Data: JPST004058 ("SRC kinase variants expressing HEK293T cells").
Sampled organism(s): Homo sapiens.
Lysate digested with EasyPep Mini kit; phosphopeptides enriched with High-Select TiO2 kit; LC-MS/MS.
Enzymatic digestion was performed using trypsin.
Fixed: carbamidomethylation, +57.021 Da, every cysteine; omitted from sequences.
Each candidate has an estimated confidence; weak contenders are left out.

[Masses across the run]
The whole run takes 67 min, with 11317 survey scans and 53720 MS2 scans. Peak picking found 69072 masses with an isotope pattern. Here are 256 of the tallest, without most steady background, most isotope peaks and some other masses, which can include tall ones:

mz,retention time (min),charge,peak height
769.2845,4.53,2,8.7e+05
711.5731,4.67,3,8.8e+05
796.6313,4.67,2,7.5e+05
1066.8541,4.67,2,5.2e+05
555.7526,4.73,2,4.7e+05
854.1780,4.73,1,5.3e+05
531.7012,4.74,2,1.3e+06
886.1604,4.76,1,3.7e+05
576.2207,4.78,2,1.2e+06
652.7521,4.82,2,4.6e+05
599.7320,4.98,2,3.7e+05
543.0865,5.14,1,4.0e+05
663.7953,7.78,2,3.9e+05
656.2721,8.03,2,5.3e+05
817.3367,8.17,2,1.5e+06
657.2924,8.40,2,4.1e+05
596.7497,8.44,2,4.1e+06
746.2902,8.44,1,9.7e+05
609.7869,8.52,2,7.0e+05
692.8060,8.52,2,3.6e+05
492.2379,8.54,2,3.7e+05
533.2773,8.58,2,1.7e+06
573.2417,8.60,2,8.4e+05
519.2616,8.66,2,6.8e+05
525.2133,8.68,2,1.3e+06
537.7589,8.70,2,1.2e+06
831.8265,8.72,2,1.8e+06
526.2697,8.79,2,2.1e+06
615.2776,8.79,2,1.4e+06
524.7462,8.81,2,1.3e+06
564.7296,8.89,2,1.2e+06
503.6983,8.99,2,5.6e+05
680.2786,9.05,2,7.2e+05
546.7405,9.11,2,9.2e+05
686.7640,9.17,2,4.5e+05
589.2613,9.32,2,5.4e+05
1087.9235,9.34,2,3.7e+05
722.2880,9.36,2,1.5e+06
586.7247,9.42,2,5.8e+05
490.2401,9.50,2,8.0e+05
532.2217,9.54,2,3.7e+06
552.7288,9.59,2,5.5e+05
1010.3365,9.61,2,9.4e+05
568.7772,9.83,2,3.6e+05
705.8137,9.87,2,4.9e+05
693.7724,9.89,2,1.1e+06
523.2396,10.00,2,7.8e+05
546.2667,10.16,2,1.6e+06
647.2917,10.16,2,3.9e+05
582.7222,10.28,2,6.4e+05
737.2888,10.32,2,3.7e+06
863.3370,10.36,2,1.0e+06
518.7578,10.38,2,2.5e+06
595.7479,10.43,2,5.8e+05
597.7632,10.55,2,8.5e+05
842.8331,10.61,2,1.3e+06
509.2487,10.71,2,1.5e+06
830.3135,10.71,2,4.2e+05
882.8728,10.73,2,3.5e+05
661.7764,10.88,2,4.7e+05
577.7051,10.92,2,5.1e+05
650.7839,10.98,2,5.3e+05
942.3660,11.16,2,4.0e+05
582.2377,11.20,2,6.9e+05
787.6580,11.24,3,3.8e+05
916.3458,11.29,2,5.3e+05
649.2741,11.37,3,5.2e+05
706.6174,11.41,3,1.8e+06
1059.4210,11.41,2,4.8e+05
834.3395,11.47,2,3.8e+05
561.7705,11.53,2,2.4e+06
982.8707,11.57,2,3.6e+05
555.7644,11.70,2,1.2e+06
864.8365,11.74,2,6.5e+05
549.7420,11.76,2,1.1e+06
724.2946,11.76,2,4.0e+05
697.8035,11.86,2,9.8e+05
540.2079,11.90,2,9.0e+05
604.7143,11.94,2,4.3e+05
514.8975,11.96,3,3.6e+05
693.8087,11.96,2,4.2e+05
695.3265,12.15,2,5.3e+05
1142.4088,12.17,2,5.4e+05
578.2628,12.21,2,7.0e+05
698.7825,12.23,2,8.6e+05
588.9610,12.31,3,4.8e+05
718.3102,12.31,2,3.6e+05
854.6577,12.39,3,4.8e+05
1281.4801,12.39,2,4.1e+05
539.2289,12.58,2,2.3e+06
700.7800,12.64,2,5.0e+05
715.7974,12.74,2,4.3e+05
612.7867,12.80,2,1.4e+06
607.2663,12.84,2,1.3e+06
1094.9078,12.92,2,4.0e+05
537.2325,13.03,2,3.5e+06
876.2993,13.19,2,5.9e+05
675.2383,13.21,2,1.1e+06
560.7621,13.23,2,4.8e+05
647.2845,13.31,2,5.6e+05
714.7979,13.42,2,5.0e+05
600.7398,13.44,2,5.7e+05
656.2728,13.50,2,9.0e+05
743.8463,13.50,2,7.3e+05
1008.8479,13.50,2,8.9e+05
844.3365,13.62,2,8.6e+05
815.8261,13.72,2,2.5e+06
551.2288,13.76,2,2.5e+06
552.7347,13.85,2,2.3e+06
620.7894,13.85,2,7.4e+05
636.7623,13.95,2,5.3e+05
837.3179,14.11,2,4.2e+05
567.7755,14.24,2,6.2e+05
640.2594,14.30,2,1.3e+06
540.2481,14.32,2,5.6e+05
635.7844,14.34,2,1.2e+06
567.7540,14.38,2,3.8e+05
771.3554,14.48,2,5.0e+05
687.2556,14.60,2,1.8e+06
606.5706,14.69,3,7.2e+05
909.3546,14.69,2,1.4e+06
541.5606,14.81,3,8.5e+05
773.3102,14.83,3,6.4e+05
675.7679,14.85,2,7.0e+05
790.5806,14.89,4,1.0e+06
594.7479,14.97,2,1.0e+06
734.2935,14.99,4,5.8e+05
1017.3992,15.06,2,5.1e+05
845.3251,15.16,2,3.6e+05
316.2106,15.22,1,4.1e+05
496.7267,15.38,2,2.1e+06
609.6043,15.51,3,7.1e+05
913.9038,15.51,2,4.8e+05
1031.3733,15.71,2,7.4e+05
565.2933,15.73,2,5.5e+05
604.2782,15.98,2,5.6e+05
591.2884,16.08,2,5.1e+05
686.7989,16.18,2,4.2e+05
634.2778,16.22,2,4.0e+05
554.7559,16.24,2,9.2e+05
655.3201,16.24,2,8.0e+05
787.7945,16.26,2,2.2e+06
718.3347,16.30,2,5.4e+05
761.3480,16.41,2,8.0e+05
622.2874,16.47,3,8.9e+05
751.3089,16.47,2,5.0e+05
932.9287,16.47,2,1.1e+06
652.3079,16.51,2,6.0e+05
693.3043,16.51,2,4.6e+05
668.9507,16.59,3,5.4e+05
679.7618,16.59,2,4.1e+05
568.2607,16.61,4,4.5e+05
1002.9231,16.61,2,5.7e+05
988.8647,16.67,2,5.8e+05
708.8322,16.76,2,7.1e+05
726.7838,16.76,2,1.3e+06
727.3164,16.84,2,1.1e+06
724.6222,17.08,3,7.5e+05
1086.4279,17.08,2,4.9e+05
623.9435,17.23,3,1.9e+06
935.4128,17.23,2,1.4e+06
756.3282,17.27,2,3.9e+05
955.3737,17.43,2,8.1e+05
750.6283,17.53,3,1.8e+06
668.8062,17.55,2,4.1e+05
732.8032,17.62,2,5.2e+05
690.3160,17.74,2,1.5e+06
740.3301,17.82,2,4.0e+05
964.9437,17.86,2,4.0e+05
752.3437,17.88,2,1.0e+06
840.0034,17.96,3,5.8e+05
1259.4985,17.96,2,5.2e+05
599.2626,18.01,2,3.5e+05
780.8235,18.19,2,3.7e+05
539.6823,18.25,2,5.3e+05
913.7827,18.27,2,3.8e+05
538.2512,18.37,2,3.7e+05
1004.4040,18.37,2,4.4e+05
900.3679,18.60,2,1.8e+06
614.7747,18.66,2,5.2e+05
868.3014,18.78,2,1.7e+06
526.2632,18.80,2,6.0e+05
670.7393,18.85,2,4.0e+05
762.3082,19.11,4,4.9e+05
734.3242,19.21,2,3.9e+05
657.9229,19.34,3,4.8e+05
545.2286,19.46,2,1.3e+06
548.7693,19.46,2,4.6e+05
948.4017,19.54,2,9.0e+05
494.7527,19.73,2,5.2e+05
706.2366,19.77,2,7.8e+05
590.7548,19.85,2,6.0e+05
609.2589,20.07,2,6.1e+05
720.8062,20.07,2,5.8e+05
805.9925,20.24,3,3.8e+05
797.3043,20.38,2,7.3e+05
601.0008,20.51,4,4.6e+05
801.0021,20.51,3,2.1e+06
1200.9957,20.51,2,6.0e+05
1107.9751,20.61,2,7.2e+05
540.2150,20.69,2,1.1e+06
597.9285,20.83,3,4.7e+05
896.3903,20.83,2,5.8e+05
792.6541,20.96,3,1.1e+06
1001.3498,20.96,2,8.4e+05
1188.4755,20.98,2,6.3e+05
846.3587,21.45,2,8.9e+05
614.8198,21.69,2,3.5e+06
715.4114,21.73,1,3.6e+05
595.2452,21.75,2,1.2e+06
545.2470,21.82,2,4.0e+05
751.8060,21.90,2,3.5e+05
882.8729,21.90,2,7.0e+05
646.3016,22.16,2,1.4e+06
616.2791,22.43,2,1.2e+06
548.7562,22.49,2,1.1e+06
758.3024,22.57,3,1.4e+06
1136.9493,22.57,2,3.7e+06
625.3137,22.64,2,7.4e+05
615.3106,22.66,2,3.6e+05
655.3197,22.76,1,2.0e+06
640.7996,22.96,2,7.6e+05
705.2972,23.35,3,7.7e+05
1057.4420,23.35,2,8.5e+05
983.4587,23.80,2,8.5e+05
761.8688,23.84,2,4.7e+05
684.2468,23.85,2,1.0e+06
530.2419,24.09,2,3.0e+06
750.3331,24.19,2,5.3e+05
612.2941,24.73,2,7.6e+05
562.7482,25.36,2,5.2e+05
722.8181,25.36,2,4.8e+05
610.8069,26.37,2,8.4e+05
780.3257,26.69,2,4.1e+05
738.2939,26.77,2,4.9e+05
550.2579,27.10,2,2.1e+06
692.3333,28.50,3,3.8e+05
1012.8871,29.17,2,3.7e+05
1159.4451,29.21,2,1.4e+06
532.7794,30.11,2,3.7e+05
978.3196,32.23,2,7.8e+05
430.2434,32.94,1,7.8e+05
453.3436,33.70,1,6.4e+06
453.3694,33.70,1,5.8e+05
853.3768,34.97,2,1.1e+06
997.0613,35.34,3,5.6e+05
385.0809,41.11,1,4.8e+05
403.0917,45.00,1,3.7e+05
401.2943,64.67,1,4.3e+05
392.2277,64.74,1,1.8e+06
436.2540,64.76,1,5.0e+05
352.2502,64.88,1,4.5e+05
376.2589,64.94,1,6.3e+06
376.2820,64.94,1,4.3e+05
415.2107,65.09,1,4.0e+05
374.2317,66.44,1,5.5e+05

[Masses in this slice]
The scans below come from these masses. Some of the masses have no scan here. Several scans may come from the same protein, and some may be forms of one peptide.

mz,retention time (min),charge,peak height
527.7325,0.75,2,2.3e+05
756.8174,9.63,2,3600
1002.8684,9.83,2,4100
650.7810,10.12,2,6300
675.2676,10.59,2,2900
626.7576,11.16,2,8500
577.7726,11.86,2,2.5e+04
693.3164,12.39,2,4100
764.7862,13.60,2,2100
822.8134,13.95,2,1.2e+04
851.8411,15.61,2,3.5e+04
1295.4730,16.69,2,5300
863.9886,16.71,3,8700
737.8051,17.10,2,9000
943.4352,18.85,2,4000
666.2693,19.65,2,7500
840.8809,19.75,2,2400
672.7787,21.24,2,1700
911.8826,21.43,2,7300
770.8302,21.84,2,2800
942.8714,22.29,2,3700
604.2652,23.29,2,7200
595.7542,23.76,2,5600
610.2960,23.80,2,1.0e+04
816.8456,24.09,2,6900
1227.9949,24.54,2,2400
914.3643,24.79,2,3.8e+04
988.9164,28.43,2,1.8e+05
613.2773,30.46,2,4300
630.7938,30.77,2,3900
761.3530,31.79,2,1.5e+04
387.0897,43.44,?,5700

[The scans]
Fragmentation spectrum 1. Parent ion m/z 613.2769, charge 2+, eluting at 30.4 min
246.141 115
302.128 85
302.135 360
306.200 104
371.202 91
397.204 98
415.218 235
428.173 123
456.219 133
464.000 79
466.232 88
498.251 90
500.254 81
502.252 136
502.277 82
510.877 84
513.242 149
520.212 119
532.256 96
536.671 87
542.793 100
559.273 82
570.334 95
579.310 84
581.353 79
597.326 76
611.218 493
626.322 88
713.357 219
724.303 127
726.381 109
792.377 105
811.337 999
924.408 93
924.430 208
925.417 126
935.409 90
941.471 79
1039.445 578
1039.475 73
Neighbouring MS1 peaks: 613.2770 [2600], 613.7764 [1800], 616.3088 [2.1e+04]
Interpreted peaks: 302.135 b_3, 397.204 b_4-18, 415.218 b_4, 456.219 y_4-98, 502.252 b_5, 513.242 y_5-98, 597.326 b_6-18, 611.218 y_5, 626.322 y_6-98, 713.357 y_7-98, 724.303 y_6, 811.337 y_7, 924.408 y_8, 941.471 y_9-98, 1039.445 y_9
Top candidate: SVDISLGDS[Phospho]PR [0.99]

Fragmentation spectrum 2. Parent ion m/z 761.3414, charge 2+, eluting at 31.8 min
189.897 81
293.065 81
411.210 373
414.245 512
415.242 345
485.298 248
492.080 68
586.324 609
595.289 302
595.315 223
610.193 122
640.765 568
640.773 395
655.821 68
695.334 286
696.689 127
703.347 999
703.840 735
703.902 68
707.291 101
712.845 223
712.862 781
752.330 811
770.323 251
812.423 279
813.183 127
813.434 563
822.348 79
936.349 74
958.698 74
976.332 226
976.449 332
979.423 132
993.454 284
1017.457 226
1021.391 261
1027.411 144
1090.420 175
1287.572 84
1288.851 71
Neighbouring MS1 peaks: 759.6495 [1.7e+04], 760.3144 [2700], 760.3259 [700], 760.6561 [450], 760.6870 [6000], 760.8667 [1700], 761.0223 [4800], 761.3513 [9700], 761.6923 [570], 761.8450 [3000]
Interpreted peaks: 414.245 y_4, 586.324 y_6, 640.765 y_11^2, 752.330 precursor-18^2, 812.423 y_8, 936.349 b_7, 979.423 y_9, 1090.420 b_9-18
Top candidate: QLWDS[Phospho]PETAPAAR [0.90]

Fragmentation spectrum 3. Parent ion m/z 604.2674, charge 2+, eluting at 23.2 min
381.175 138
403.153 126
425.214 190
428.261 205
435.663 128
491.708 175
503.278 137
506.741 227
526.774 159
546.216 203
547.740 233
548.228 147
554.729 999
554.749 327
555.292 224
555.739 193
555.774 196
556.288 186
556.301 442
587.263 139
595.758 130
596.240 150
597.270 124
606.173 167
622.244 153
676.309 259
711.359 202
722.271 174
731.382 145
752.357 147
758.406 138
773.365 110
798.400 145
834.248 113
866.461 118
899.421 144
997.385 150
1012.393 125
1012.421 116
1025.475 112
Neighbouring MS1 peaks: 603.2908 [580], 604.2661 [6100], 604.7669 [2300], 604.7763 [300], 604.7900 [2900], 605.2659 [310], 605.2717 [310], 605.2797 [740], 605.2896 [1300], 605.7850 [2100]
Interpreted peaks: 381.175 b_4-98, 503.278 y_4, 546.216 y_9-17^2, 554.729 y_9^2, 595.758 precursor-17^2, 711.359 y_6-18, 798.400 y_7-98
Top candidate: VPDS[Phospho]PENELK [0.90]

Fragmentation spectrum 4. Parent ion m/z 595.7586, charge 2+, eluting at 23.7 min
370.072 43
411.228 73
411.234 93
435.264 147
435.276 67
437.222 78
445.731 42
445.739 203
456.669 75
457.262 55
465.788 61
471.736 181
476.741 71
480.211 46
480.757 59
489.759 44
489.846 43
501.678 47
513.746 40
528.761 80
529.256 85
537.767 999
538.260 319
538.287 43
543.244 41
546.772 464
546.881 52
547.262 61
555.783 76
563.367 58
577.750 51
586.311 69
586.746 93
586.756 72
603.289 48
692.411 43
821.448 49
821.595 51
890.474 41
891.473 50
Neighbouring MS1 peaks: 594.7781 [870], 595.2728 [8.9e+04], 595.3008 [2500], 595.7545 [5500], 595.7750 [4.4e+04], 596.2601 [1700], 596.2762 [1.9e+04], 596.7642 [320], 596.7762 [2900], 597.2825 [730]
Interpreted peaks: no ion series assigned
Top candidate: unknown

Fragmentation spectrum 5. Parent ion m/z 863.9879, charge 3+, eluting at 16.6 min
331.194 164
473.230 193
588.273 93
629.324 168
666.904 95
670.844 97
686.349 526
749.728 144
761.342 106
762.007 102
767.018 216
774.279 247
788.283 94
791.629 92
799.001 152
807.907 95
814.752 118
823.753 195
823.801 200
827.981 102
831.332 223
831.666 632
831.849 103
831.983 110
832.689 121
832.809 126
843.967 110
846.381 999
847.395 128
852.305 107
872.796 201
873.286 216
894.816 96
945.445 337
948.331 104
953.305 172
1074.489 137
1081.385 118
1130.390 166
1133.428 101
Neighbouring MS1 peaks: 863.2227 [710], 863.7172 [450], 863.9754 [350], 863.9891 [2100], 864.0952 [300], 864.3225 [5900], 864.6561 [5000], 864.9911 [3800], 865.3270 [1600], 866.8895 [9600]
Interpreted peaks: 331.194 y_3, 473.230 y_9^2, 588.273 y_11^2, 629.324 y_6, 686.349 y_7, 749.728 b_13-18^2, 774.279 b_14-98^2, 814.752 b_14-17^2, 823.801 b_15-98^2, 831.332 precursor-98^3, 831.666 precursor-98^3 M+1, 846.381 y_8, 872.796 b_15^2, 945.445 y_9, 1074.489 y_10, 1081.385 b_20-98^2, 1130.390 b_20^2
Top candidate: HT[Phospho]PNTSDNEGS[Phospho]DTEVCGPNSPSK [0.25]; alternatively HT[Phospho]PNTS[Phospho]DNEGSDTEVCGPNSPSK [0.25]; alternatively HTPNTS[Phospho]DNEGS[Phospho]DTEVCGPNSPSK [0.15]; alternatively HT[Phospho]PNT[Phospho]SDNEGSDTEVCGPNSPSK [0.10]
The site of the modification is ambiguous.

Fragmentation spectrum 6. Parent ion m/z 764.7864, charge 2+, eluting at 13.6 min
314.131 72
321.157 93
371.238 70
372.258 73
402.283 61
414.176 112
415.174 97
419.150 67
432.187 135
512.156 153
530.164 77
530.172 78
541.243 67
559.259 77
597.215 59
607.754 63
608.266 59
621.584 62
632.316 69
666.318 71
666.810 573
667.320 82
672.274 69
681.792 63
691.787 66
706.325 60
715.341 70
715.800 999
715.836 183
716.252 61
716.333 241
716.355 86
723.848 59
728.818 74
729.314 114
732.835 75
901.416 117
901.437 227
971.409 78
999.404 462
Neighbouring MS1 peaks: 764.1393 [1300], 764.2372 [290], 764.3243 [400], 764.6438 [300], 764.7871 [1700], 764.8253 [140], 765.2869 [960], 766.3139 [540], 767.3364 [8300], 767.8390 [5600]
Interpreted peaks: 432.187 b_4-98, 512.156 b_4-18, 530.164 b_4, 607.754 y_11^2, 672.274 y_12-18^2, 715.800 precursor-98^2, 729.314 b_7-98, 901.437 y_9-98, 999.404 y_9
Top candidate: S[Phospho]FSQPEAGGS[Phospho]HHK [0.85]; alternatively SFS[Phospho]QPEAGGS[Phospho]HHK [0.05]
The site of the modification is ambiguous.

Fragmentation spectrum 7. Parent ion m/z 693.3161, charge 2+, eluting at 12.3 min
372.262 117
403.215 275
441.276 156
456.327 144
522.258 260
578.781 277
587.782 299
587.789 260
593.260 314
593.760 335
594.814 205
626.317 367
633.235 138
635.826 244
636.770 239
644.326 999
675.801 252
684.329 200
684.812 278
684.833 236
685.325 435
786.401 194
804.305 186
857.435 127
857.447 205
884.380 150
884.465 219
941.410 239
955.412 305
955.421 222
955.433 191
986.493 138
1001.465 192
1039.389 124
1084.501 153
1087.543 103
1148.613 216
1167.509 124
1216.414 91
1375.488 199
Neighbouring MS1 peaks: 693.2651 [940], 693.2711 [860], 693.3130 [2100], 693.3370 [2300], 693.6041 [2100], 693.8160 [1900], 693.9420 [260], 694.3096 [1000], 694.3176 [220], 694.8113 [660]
Interpreted peaks: 372.262 y_3, 587.782 y_11-98^2, 593.260 y_10^2, 593.760 y_10^2 M+1, 636.770 y_11^2, 644.326 precursor-98^2, 684.812 precursor-17^2, 786.401 y_7-98, 857.435 y_8-98, 884.380 y_7, 955.412 y_8, 986.493 y_9-98, 1087.543 y_10-98, 1167.509 y_10-18
Top candidate: LSTEADTDT[Phospho]PKK [0.75]; alternatively LSTEADT[Phospho]DTPKK [0.20]
The site of the modification is ambiguous.

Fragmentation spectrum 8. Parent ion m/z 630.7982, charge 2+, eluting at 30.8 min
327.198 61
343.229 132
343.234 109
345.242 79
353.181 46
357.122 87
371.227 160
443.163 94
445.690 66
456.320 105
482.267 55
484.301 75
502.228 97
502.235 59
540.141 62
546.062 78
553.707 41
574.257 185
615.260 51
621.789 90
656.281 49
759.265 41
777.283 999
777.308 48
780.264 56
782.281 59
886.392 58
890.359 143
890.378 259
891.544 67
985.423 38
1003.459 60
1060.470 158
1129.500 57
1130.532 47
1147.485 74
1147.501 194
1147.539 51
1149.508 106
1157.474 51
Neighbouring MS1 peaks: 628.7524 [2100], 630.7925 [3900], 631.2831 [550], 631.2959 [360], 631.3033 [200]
Interpreted peaks: 343.234 a_4, 357.122 int IY[Phospho], 371.227 b_4, 445.690 y_6^2, 502.228 y_7^2, 574.257 y_9^2, 621.789 precursor-18^2, 759.265 y_5-18, 777.283 y_5, 890.359 y_6, 985.423 b_8, 1003.459 y_7, 1060.470 y_8, 1129.500 y_9-18, 1147.501 y_9
Top candidate: ISGLIY[Phospho]EETR [0.99]

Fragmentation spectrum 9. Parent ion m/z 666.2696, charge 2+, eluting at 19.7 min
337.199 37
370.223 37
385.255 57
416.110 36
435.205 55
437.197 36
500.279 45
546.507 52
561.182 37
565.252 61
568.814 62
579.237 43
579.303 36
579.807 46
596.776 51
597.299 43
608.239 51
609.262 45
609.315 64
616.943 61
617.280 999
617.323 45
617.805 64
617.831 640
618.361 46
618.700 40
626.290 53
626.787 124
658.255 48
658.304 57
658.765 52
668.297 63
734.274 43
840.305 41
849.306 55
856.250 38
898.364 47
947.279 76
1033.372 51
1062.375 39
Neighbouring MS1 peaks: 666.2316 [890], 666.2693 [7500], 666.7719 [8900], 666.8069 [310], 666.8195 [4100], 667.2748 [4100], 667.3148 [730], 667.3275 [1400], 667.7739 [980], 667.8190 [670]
Interpreted peaks: 385.255 y_3, 435.205 b_3, 500.279 y_4, 597.299 y_5-18, 617.280 precursor-98^2, 734.274 b_6-98, 849.306 b_7-98, 947.279 b_7
Top candidate: RYDS[Phospho]DDDLPR [0.90]

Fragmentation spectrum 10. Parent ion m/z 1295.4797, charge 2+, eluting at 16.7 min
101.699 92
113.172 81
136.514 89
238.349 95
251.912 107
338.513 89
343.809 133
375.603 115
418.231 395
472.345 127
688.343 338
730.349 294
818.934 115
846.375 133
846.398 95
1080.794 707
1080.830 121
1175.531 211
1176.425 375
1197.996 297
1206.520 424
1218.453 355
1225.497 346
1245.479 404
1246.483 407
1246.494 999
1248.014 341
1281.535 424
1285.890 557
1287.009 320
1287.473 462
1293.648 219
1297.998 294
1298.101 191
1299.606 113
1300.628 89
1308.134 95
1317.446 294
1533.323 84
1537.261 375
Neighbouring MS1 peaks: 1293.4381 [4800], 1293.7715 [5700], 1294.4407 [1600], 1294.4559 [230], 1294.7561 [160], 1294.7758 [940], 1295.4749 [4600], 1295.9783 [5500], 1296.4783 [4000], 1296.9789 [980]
Interpreted peaks: 418.231 y_4, 846.375 y_8, 1175.531 y_11, 1218.453 y_22-17^2, 1246.483 precursor-98^2, 1317.446 b_12-98
Top candidate: HT[Phospho]PNTS[Phospho]DNEGSDTEVCGPNSPSK [0.20]; alternatively HTPNTS[Phospho]DNEGS[Phospho]DTEVCGPNSPSK [0.10]; alternatively HT[Phospho]PNTSDNEGS[Phospho]DTEVCGPNSPSK [0.10]; alternatively HT[Phospho]PNT[Phospho]SDNEGSDTEVCGPNSPSK [0.05]
The site of the modification is ambiguous.

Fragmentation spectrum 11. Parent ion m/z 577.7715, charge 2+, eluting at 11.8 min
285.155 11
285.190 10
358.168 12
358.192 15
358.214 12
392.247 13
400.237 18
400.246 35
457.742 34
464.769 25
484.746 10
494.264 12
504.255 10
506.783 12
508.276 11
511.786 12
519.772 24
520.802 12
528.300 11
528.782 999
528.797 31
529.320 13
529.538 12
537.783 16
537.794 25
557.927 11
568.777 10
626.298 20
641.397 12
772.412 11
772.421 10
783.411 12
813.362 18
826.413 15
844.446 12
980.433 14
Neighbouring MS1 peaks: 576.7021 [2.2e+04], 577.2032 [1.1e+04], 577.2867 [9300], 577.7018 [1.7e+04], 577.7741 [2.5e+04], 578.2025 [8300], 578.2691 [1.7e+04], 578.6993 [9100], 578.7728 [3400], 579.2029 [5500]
Interpreted peaks: 285.155 b_4, 358.192 y_6-98^2, 400.246 y_3-98, 457.742 y_9-98^2, 528.782 precursor-98^2, 772.412 y_7-98, 813.362 y_6, 980.433 b_10
Top candidate: AAAAGSLDRS[Phospho]R [0.80]; alternatively AAAAGS[Phospho]LDRSR [0.20]
The site of the modification is ambiguous.

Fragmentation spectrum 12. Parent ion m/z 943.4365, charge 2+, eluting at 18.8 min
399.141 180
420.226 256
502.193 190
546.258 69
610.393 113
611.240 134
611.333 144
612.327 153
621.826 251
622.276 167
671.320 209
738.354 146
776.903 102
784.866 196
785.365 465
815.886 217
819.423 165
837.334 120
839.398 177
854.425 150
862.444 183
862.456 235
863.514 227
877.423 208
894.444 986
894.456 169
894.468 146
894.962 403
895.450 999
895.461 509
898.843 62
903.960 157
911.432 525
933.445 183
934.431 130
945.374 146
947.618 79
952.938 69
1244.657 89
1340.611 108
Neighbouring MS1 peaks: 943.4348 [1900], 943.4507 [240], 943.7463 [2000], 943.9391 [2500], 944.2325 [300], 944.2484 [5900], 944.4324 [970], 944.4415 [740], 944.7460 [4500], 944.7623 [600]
Interpreted peaks: 399.141 y_3, 546.258 b_4, 621.826 y_12-98^2, 622.276 y_11^2, 738.354 y_7-98, 819.423 b_7-18, 877.423 b_8-17, 894.444 b_8, 894.456 y_8-98, 911.432 precursor-64^2, 934.431 precursor-18^2, 1340.611 y_12
Top candidate: [Acetyl]-M[Oxidation]EVKPPPGRPQPDS[Phospho]GR [0.90]

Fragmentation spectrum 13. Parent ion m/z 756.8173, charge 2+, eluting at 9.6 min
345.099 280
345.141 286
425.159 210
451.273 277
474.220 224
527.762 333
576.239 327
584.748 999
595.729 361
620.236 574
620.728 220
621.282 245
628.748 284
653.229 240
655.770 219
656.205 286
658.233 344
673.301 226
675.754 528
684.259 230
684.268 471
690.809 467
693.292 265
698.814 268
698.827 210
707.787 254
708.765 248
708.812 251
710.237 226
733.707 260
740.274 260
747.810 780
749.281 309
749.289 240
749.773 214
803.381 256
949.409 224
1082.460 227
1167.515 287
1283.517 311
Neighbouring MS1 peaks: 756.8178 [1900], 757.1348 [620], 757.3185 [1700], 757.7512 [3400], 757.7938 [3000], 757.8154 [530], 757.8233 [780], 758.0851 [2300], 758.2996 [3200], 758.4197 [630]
Interpreted peaks: 345.141 b_3, 576.239 y_10-17^2, 584.748 y_10^2, 684.268 y_12-17^2, 710.237 b_6, 747.810 precursor-18^2, 1283.517 y_11
Top candidate: QTDPST[Phospho]PQQESSK [0.20]; alternatively QTDPS[Phospho]TPQQESSK [0.15]
The site of the modification is ambiguous.

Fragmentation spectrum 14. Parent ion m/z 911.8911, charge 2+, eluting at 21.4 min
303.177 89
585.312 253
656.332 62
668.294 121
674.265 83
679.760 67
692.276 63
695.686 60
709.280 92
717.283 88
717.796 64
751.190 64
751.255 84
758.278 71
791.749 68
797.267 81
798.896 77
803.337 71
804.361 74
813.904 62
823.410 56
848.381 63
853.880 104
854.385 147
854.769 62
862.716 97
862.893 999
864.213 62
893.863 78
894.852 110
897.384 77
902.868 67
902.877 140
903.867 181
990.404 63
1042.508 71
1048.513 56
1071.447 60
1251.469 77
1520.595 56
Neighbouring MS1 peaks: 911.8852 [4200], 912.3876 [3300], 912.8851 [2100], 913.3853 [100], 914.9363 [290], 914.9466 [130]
Interpreted peaks: 303.177 y_2, 585.312 y_5, 668.294 y_12-98^2, 717.283 y_12^2, 862.893 precursor-98^2, 897.384 b_7, 902.877 precursor-18^2, 1071.447 b_9, 1520.595 b_13
Top candidate: FLES[Phospho]PSRSSS[Phospho]PANQR [0.50]; alternatively FLESPS[Phospho]RSSS[Phospho]PANQR [0.25]
The site of the modification is ambiguous.

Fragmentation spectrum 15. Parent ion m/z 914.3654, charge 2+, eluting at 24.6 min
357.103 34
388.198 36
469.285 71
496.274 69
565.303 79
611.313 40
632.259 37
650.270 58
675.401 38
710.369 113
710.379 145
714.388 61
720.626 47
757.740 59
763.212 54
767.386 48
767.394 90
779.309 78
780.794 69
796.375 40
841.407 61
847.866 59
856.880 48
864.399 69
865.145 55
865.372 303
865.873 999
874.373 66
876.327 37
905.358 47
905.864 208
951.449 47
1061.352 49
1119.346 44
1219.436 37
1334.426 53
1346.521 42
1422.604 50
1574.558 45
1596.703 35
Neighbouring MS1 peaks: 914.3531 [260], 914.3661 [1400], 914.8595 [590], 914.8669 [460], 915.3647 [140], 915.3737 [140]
Interpreted peaks: 779.309 y_5, 876.327 y_6-18, 905.358 precursor-18^2, 905.864 precursor-17^2, 1346.521 b_11
Top candidate: ACVRTECGDCHFCR [0.60]

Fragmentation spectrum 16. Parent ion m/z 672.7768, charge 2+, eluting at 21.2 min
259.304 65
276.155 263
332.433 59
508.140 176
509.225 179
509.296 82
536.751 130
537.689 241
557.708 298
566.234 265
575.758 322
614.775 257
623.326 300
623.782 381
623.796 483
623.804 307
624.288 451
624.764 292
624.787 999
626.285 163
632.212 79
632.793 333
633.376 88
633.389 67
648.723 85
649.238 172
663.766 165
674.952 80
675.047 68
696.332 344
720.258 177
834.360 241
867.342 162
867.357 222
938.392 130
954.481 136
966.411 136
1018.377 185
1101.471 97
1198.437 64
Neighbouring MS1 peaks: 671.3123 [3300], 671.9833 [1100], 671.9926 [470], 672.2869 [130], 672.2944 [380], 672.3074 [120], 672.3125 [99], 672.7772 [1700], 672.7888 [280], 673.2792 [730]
Interpreted peaks: 276.155 y_2, 623.782 precursor-98^2, 624.288 precursor-98^2 M+1, 632.212 b_5-17, 649.238 b_5, 663.766 precursor-18^2, 696.332 y_6, 720.258 b_6, 867.342 b_7, 1198.437 b_10
Top candidate: [Gln->pyro-Glu]-QRT[Phospho]AEAFSDEK [0.98]

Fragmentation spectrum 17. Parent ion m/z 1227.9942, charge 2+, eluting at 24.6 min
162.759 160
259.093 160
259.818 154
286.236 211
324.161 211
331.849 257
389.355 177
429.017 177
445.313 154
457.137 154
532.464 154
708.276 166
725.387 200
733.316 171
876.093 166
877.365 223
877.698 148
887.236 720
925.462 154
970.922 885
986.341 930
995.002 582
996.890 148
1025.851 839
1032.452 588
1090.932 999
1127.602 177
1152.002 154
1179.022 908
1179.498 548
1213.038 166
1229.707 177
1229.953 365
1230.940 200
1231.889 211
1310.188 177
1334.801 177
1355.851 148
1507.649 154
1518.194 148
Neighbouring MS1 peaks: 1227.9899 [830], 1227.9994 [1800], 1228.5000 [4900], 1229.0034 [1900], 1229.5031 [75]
Interpreted peaks: no ion series assigned
Top candidate: no reliable match

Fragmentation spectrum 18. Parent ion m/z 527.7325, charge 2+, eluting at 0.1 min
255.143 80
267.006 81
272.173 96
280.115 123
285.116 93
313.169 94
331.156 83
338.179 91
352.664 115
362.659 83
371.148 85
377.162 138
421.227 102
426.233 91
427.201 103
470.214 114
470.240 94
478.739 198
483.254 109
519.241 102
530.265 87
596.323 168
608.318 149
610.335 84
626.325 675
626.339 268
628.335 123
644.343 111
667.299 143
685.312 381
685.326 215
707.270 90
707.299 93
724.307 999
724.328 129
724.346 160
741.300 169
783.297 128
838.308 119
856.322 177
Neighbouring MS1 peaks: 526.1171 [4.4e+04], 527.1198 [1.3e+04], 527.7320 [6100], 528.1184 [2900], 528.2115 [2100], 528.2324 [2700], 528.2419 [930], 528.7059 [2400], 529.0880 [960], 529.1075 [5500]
Interpreted peaks: 255.143 y_2-17, 272.173 y_2, 331.156 b_3, 362.659 y_6^2, 421.227 y_8-98^2, 470.214 y_8^2, 478.739 precursor-98^2, 626.325 y_6-98, 685.312 b_7-98, 707.270 y_6-17, 724.307 y_6, 783.297 b_7
Top candidate: DSKPSST[Phospho]PR [0.40]; alternatively DSKPS[Phospho]STPR [0.25]; alternatively DSKPSS[Phospho]TPR [0.20]
The site of the modification is ambiguous.

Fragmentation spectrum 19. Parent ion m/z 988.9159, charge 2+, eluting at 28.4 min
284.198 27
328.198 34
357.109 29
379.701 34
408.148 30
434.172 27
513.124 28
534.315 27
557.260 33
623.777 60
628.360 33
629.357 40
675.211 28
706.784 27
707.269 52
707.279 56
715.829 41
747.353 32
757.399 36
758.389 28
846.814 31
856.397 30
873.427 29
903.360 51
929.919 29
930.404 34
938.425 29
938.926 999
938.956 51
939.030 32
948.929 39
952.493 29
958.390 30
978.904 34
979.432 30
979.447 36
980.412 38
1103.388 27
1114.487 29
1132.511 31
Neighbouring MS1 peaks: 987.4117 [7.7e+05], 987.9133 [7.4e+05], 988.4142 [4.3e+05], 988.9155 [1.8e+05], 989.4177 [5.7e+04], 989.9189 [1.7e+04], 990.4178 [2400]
Interpreted peaks: 980.412 precursor-17^2
Top candidate: IRGMSNCSMT[Phospho]PMTSAPR [0.20]; alternatively IRGMSNCS[Phospho]MTPMTSAPR [0.15]; alternatively IRGMS[Phospho]NCSMTPMTSAPR [0.10]; alternatively IRGMSNCSMTPMTS[Phospho]APR [0.10]
The site of the modification is ambiguous.

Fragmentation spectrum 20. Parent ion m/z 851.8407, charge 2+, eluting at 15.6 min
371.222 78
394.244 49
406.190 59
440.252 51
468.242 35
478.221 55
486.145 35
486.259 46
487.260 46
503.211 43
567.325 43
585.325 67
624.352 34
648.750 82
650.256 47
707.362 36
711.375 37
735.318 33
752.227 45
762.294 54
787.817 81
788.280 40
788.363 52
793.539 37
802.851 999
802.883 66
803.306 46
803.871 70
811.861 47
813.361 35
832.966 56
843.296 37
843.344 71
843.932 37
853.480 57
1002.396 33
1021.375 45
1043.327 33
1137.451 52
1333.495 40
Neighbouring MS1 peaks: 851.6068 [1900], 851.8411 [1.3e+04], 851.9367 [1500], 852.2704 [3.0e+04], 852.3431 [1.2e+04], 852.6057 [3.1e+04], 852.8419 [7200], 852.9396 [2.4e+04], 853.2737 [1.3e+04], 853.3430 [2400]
Interpreted peaks: 406.190 b_3, 468.242 y_4, 624.352 y_5, 802.851 precursor-98^2, 1137.451 y_9
Top candidate: LYECS[Phospho]ECGRSFSK [0.55]; alternatively LYECSECGRSFS[Phospho]K [0.15]; alternatively LYECSECGRS[Phospho]FSK [0.15]
The site of the modification is ambiguous.

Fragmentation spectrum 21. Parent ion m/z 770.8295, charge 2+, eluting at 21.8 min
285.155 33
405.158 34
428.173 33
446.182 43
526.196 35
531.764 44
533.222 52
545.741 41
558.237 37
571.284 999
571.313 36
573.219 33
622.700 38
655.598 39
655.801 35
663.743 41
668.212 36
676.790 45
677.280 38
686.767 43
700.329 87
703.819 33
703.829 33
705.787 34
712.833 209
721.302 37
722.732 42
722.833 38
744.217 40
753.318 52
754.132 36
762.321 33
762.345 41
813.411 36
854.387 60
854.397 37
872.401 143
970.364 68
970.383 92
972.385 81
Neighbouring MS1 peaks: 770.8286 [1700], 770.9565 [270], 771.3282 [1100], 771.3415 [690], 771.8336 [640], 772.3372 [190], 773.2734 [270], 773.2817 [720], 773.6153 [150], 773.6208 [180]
Interpreted peaks: 446.182 b_5-18, 533.222 b_6-98, 571.284 y_5, 676.790 y_12^2, 700.329 y_6, 762.321 precursor-17^2, 813.411 y_7, 872.401 b_9-98, 970.383 b_9
Top candidate: TSSSTS[Phospho]PLEPPSDR [0.60]; alternatively TSSS[Phospho]TSPLEPPSDR [0.15]; alternatively TSSST[Phospho]SPLEPPSDR [0.10]
The site of the modification is ambiguous.

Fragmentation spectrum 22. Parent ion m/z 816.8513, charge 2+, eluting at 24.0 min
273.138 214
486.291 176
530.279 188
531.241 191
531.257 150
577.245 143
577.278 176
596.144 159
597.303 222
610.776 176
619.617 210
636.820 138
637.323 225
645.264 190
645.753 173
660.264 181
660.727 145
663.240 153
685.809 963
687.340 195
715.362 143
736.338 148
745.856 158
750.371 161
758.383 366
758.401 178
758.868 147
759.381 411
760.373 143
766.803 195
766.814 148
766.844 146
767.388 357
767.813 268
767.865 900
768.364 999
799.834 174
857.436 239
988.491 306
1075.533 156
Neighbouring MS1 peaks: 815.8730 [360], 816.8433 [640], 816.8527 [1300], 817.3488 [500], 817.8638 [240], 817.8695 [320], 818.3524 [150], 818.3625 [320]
Interpreted peaks: 687.340 y_6, 758.383 y_7, 767.865 precursor-98^2, 768.364 precursor-98^2 M+1, 857.436 y_8, 988.491 y_9, 1075.533 y_10
Top candidate: TSTTS[Phospho]SMVASAEQPR [0.35]; alternatively TSTT[Phospho]SSMVASAEQPR [0.15]; alternatively TST[Phospho]TSSMVASAEQPR [0.15]; alternatively TS[Phospho]TTSSMVASAEQPR [0.15]
The site of the modification is ambiguous.

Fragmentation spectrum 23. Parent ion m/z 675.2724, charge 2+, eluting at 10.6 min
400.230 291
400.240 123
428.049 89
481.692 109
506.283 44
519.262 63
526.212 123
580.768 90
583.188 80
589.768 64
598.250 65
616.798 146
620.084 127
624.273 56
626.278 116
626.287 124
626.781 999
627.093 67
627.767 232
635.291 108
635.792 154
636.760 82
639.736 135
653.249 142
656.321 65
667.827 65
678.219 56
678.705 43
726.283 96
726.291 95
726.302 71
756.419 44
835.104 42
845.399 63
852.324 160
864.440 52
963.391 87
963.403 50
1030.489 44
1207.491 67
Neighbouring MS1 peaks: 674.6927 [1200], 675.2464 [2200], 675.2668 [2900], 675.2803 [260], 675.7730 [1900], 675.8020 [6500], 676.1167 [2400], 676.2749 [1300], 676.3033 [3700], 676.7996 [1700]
Interpreted peaks: 400.230 y_3, 526.212 b_5, 626.278 precursor-98^2, 726.291 b_7, 852.324 b_9-98
Top candidate: GAMEHAEGS[Phospho]PQR [0.90]

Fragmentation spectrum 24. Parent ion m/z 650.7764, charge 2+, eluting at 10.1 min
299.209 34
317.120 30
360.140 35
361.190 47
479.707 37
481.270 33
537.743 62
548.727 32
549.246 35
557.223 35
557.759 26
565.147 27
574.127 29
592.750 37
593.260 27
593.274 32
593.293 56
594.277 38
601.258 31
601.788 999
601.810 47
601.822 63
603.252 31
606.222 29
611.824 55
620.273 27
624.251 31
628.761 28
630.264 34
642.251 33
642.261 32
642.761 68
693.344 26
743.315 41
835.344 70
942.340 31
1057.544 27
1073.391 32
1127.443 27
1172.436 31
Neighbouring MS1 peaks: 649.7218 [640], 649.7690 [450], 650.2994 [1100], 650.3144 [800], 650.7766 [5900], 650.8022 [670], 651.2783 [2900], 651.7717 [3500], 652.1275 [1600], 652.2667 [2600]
Interpreted peaks: 299.209 b_3, 360.140 int TEE, 537.743 y_10-98^2, 601.258 y_5-18, 601.788 precursor-98^2, 642.261 precursor-17^2, 835.344 y_7, 1073.391 y_9, 1172.436 y_10
Top candidate: KVAS[Phospho]DTEEADR [0.40]

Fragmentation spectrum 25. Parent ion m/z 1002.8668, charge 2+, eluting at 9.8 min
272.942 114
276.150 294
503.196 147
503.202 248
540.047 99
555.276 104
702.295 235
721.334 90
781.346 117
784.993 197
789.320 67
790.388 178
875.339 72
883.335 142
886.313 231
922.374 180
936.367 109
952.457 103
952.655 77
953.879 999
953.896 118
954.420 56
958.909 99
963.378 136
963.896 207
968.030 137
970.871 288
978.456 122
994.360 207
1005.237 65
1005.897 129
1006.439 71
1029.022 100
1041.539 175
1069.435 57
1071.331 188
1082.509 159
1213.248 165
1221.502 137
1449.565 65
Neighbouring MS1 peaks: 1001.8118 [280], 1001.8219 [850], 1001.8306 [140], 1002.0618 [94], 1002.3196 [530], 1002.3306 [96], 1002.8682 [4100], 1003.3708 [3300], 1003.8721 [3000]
Interpreted peaks: no ion series assigned
Top candidate: unidentified

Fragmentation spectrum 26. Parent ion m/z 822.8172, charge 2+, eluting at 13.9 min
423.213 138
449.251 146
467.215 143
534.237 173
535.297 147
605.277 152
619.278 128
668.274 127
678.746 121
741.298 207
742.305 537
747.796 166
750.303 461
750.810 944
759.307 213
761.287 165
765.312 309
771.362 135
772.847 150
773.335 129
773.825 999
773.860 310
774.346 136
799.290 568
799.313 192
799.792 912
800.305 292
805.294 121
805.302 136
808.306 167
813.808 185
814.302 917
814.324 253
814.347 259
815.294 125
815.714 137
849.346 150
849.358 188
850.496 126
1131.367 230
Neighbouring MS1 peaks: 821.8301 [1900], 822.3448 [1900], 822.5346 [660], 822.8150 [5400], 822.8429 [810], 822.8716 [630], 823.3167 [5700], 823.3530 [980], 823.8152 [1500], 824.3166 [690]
Interpreted peaks: no ion series assigned
Top candidate: unassigned

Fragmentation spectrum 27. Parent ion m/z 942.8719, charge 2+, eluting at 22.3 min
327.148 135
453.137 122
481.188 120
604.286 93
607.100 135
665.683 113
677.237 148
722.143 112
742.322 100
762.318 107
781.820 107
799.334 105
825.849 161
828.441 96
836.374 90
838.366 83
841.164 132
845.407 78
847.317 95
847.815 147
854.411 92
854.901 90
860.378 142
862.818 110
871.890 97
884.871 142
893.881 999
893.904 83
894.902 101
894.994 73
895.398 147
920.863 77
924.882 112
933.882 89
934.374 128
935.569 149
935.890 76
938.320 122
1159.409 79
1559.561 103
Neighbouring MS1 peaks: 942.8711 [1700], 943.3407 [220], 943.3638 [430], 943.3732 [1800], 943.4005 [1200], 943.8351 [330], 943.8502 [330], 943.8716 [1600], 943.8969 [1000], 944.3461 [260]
Interpreted peaks: no ion series assigned
Top candidate: unknown

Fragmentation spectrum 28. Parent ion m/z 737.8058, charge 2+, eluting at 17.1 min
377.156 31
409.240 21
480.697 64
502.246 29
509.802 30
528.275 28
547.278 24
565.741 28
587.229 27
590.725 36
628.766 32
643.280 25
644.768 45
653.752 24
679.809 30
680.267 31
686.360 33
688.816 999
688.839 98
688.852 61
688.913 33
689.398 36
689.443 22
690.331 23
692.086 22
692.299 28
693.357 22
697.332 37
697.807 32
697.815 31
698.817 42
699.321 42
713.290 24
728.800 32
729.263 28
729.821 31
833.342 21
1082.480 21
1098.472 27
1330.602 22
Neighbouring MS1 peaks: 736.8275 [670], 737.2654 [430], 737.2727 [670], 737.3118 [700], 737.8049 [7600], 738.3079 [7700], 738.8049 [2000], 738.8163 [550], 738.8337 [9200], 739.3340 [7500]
Interpreted peaks: 480.697 b_9-98^2, 502.246 y_9-98^2, 528.275 y_4-18, 587.229 b_5-17, 686.360 y_6-98, 688.816 precursor-98^2, 713.290 y_5, 728.800 precursor-18^2
Top candidate: GRCETSAS[Phospho]ELER [0.75]; alternatively GRCETS[Phospho]ASELER [0.10]
The site of the modification is ambiguous.

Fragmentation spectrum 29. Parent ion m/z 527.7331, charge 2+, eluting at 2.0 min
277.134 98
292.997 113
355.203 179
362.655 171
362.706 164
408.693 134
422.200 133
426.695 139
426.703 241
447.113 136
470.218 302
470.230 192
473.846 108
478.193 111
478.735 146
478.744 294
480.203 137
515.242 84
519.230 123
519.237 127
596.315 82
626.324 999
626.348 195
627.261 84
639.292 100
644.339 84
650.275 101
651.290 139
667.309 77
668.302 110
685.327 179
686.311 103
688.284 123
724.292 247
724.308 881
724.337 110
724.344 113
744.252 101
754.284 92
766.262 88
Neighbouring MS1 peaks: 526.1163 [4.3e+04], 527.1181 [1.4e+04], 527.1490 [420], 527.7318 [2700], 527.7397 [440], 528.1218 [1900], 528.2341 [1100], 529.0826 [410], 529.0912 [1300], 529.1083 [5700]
Interpreted peaks: 355.203 y_3-98, 362.655 y_6^2, 426.703 y_7^2, 470.218 y_8^2, 478.744 precursor-98^2, 515.242 b_5, 626.324 y_6-98, 627.261 y_5, 685.327 b_7-98, 724.308 y_6, 766.262 b_7-17
Top candidate: DSKPSST[Phospho]PR [0.60]; alternatively DSKPSS[Phospho]TPR [0.30]; alternatively DSKPS[Phospho]STPR [0.05]
The site of the modification is ambiguous.

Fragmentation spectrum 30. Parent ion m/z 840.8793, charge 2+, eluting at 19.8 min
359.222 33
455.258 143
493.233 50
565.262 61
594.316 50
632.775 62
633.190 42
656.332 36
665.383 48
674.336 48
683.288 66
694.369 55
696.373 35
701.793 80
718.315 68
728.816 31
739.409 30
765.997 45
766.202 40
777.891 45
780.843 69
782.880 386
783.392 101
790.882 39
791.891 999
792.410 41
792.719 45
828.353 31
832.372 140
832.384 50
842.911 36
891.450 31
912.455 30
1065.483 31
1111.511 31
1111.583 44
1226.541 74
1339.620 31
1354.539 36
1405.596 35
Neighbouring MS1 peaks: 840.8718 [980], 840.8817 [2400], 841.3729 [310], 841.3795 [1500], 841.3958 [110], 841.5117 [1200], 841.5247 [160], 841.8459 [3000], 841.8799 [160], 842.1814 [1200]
Interpreted peaks: 455.258 b_4, 674.336 y_6-98, 718.315 y_12-18^2, 791.891 precursor-98^2, 832.372 precursor-17^2, 891.450 b_8-18, 1065.483 b_10-98, 1354.539 y_11, 1405.596 b_12
Top candidate: NIVQHTTDS[Phospho]SLEEK [0.35]; alternatively NIVQHTTDSS[Phospho]LEEK [0.35]; alternatively NIVQHT[Phospho]TDSSLEEK [0.10]; alternatively NIVQHTT[Phospho]DSSLEEK [0.10]
The site of the modification is ambiguous.

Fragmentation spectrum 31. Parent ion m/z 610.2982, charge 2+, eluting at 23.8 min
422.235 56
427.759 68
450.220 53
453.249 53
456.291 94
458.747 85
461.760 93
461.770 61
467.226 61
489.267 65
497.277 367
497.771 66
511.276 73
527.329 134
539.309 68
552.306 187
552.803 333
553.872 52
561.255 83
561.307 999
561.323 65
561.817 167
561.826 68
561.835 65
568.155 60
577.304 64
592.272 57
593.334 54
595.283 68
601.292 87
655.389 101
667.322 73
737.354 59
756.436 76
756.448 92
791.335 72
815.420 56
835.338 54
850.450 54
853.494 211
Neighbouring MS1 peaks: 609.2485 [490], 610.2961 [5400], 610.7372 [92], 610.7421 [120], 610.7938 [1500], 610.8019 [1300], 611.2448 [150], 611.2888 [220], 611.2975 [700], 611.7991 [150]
Interpreted peaks: 456.291 y_4, 461.760 y_9-98^2, 467.226 b_6-98, 497.277 y_10-98^2, 527.329 y_5, 561.307 precursor-98^2, 595.283 b_7-98, 601.292 precursor-18^2, 655.389 y_6, 737.354 b_9-98, 756.436 y_7, 835.338 b_9, 850.450 b_10-98, 853.494 y_8
Top candidate: GAAS[Phospho]PTQAALPR [0.99]

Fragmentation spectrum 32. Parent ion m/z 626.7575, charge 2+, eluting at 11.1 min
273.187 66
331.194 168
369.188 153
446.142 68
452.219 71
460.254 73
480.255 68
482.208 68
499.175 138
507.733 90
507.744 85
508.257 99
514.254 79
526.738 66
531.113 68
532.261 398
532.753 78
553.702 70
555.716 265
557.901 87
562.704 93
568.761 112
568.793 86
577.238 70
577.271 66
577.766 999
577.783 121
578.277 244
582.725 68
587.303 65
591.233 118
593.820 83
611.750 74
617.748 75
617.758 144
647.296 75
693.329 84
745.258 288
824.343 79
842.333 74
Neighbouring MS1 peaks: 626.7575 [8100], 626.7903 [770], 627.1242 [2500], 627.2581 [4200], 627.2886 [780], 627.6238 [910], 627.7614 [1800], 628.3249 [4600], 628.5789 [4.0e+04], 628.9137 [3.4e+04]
Interpreted peaks: 331.194 y_3, 480.255 a_5, 499.175 y_8^2, 508.257 b_5, 553.702 b_10^2, 555.716 y_9^2, 577.271 b_6-18, 577.766 precursor-98^2, 582.725 y_10-17^2, 591.233 y_10^2, 617.748 precursor-18^2, 745.258 y_6, 824.343 b_8-98
Top candidate: AALDHSCS[Phospho]PSK [0.75]; alternatively AALDHS[Phospho]CSPSK [0.20]
The site of the modification is ambiguous.

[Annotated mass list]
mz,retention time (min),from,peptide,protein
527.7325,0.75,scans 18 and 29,DSKPSST[Phospho]PR (site uncertain),NPM1
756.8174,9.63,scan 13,QTDPST[Phospho]PQQESSK (only a guess),"CDK13, if the peptide is right"
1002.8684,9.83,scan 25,unknown,-
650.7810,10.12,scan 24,KVAS[Phospho]DTEEADR (only a guess),"RERE, if the peptide is right"
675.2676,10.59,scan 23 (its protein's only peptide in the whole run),GAMEHAEGS[Phospho]PQR,ZNF74 (rests on one peptide)
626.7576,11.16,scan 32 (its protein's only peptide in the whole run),AALDHSCS[Phospho]PSK (site uncertain),KIF24 (rests on one peptide)
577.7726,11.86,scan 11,AAAAGSLDRS[Phospho]R (site uncertain),LEMD3
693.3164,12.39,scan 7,LSTEADTDT[Phospho]PKK (site uncertain),SETD2
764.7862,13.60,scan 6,S[Phospho]FSQPEAGGS[Phospho]HHK (site uncertain),HNRNPLL
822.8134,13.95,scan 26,unknown,-
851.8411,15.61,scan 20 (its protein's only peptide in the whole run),LYECS[Phospho]ECGRSFSK (site uncertain),ZSCAN20 (rests on one peptide)
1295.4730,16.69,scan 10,HT[Phospho]PNTS[Phospho]DNEGSDTEVCGPNSPSK (only a guess),"PDZD8, if the peptide is right"
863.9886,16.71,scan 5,HT[Phospho]PNTSDNEGS[Phospho]DTEVCGPNSPSK (only a guess),"PDZD8, if the peptide is right"
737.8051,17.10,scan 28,GRCETSAS[Phospho]ELER (site uncertain),SLC19A1
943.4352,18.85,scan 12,[Acetyl]-M[Oxidation]EVKPPPGRPQPDS[Phospho]GR,HNRNPA3
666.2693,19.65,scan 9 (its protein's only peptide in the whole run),RYDS[Phospho]DDDLPR,GPR137C (rests on one peptide)
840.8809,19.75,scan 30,NIVQHTTDS[Phospho]SLEEK (site uncertain),ESF1
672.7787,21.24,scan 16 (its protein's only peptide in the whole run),[Gln->pyro-Glu]-QRT[Phospho]AEAFSDEK,TRMT5 (rests on one peptide)
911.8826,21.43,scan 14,FLES[Phospho]PSRSSS[Phospho]PANQR (only a guess),"YEATS2, if the peptide is right"
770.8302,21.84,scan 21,TSSSTS[Phospho]PLEPPSDR (site uncertain),PATJ
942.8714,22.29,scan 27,unknown,-
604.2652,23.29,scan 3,VPDS[Phospho]PENELK,PATJ
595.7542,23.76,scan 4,unknown,-
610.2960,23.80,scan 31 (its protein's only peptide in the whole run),GAAS[Phospho]PTQAALPR,RADIL (rests on one peptide)
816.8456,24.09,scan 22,TSTTS[Phospho]SMVASAEQPR (only a guess),"PPP1R2 (or a close relative), if the peptide is right"
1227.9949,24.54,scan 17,unknown,-
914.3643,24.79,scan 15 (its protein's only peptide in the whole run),ACVRTECGDCHFCR (uncertain),"FBXL19, if the peptide is right (rests on one peptide)"
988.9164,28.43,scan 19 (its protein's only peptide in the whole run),IRGMSNCSMT[Phospho]PMTSAPR (only a guess),"C12orf54, if the peptide is right (rests on one peptide)"
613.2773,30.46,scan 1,SVDISLGDS[Phospho]PR,PLEKHA7
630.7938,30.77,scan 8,ISGLIY[Phospho]EETR,H4C1
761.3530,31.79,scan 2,QLWDS[Phospho]PETAPAAR,FHOD1
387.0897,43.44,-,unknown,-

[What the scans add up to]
- Scans 3 and 21: 2 peptides of InaD-like protein (PATJ, Q8NI35). These scans cover residues 454-467 and 519-528 of its 1801 residues.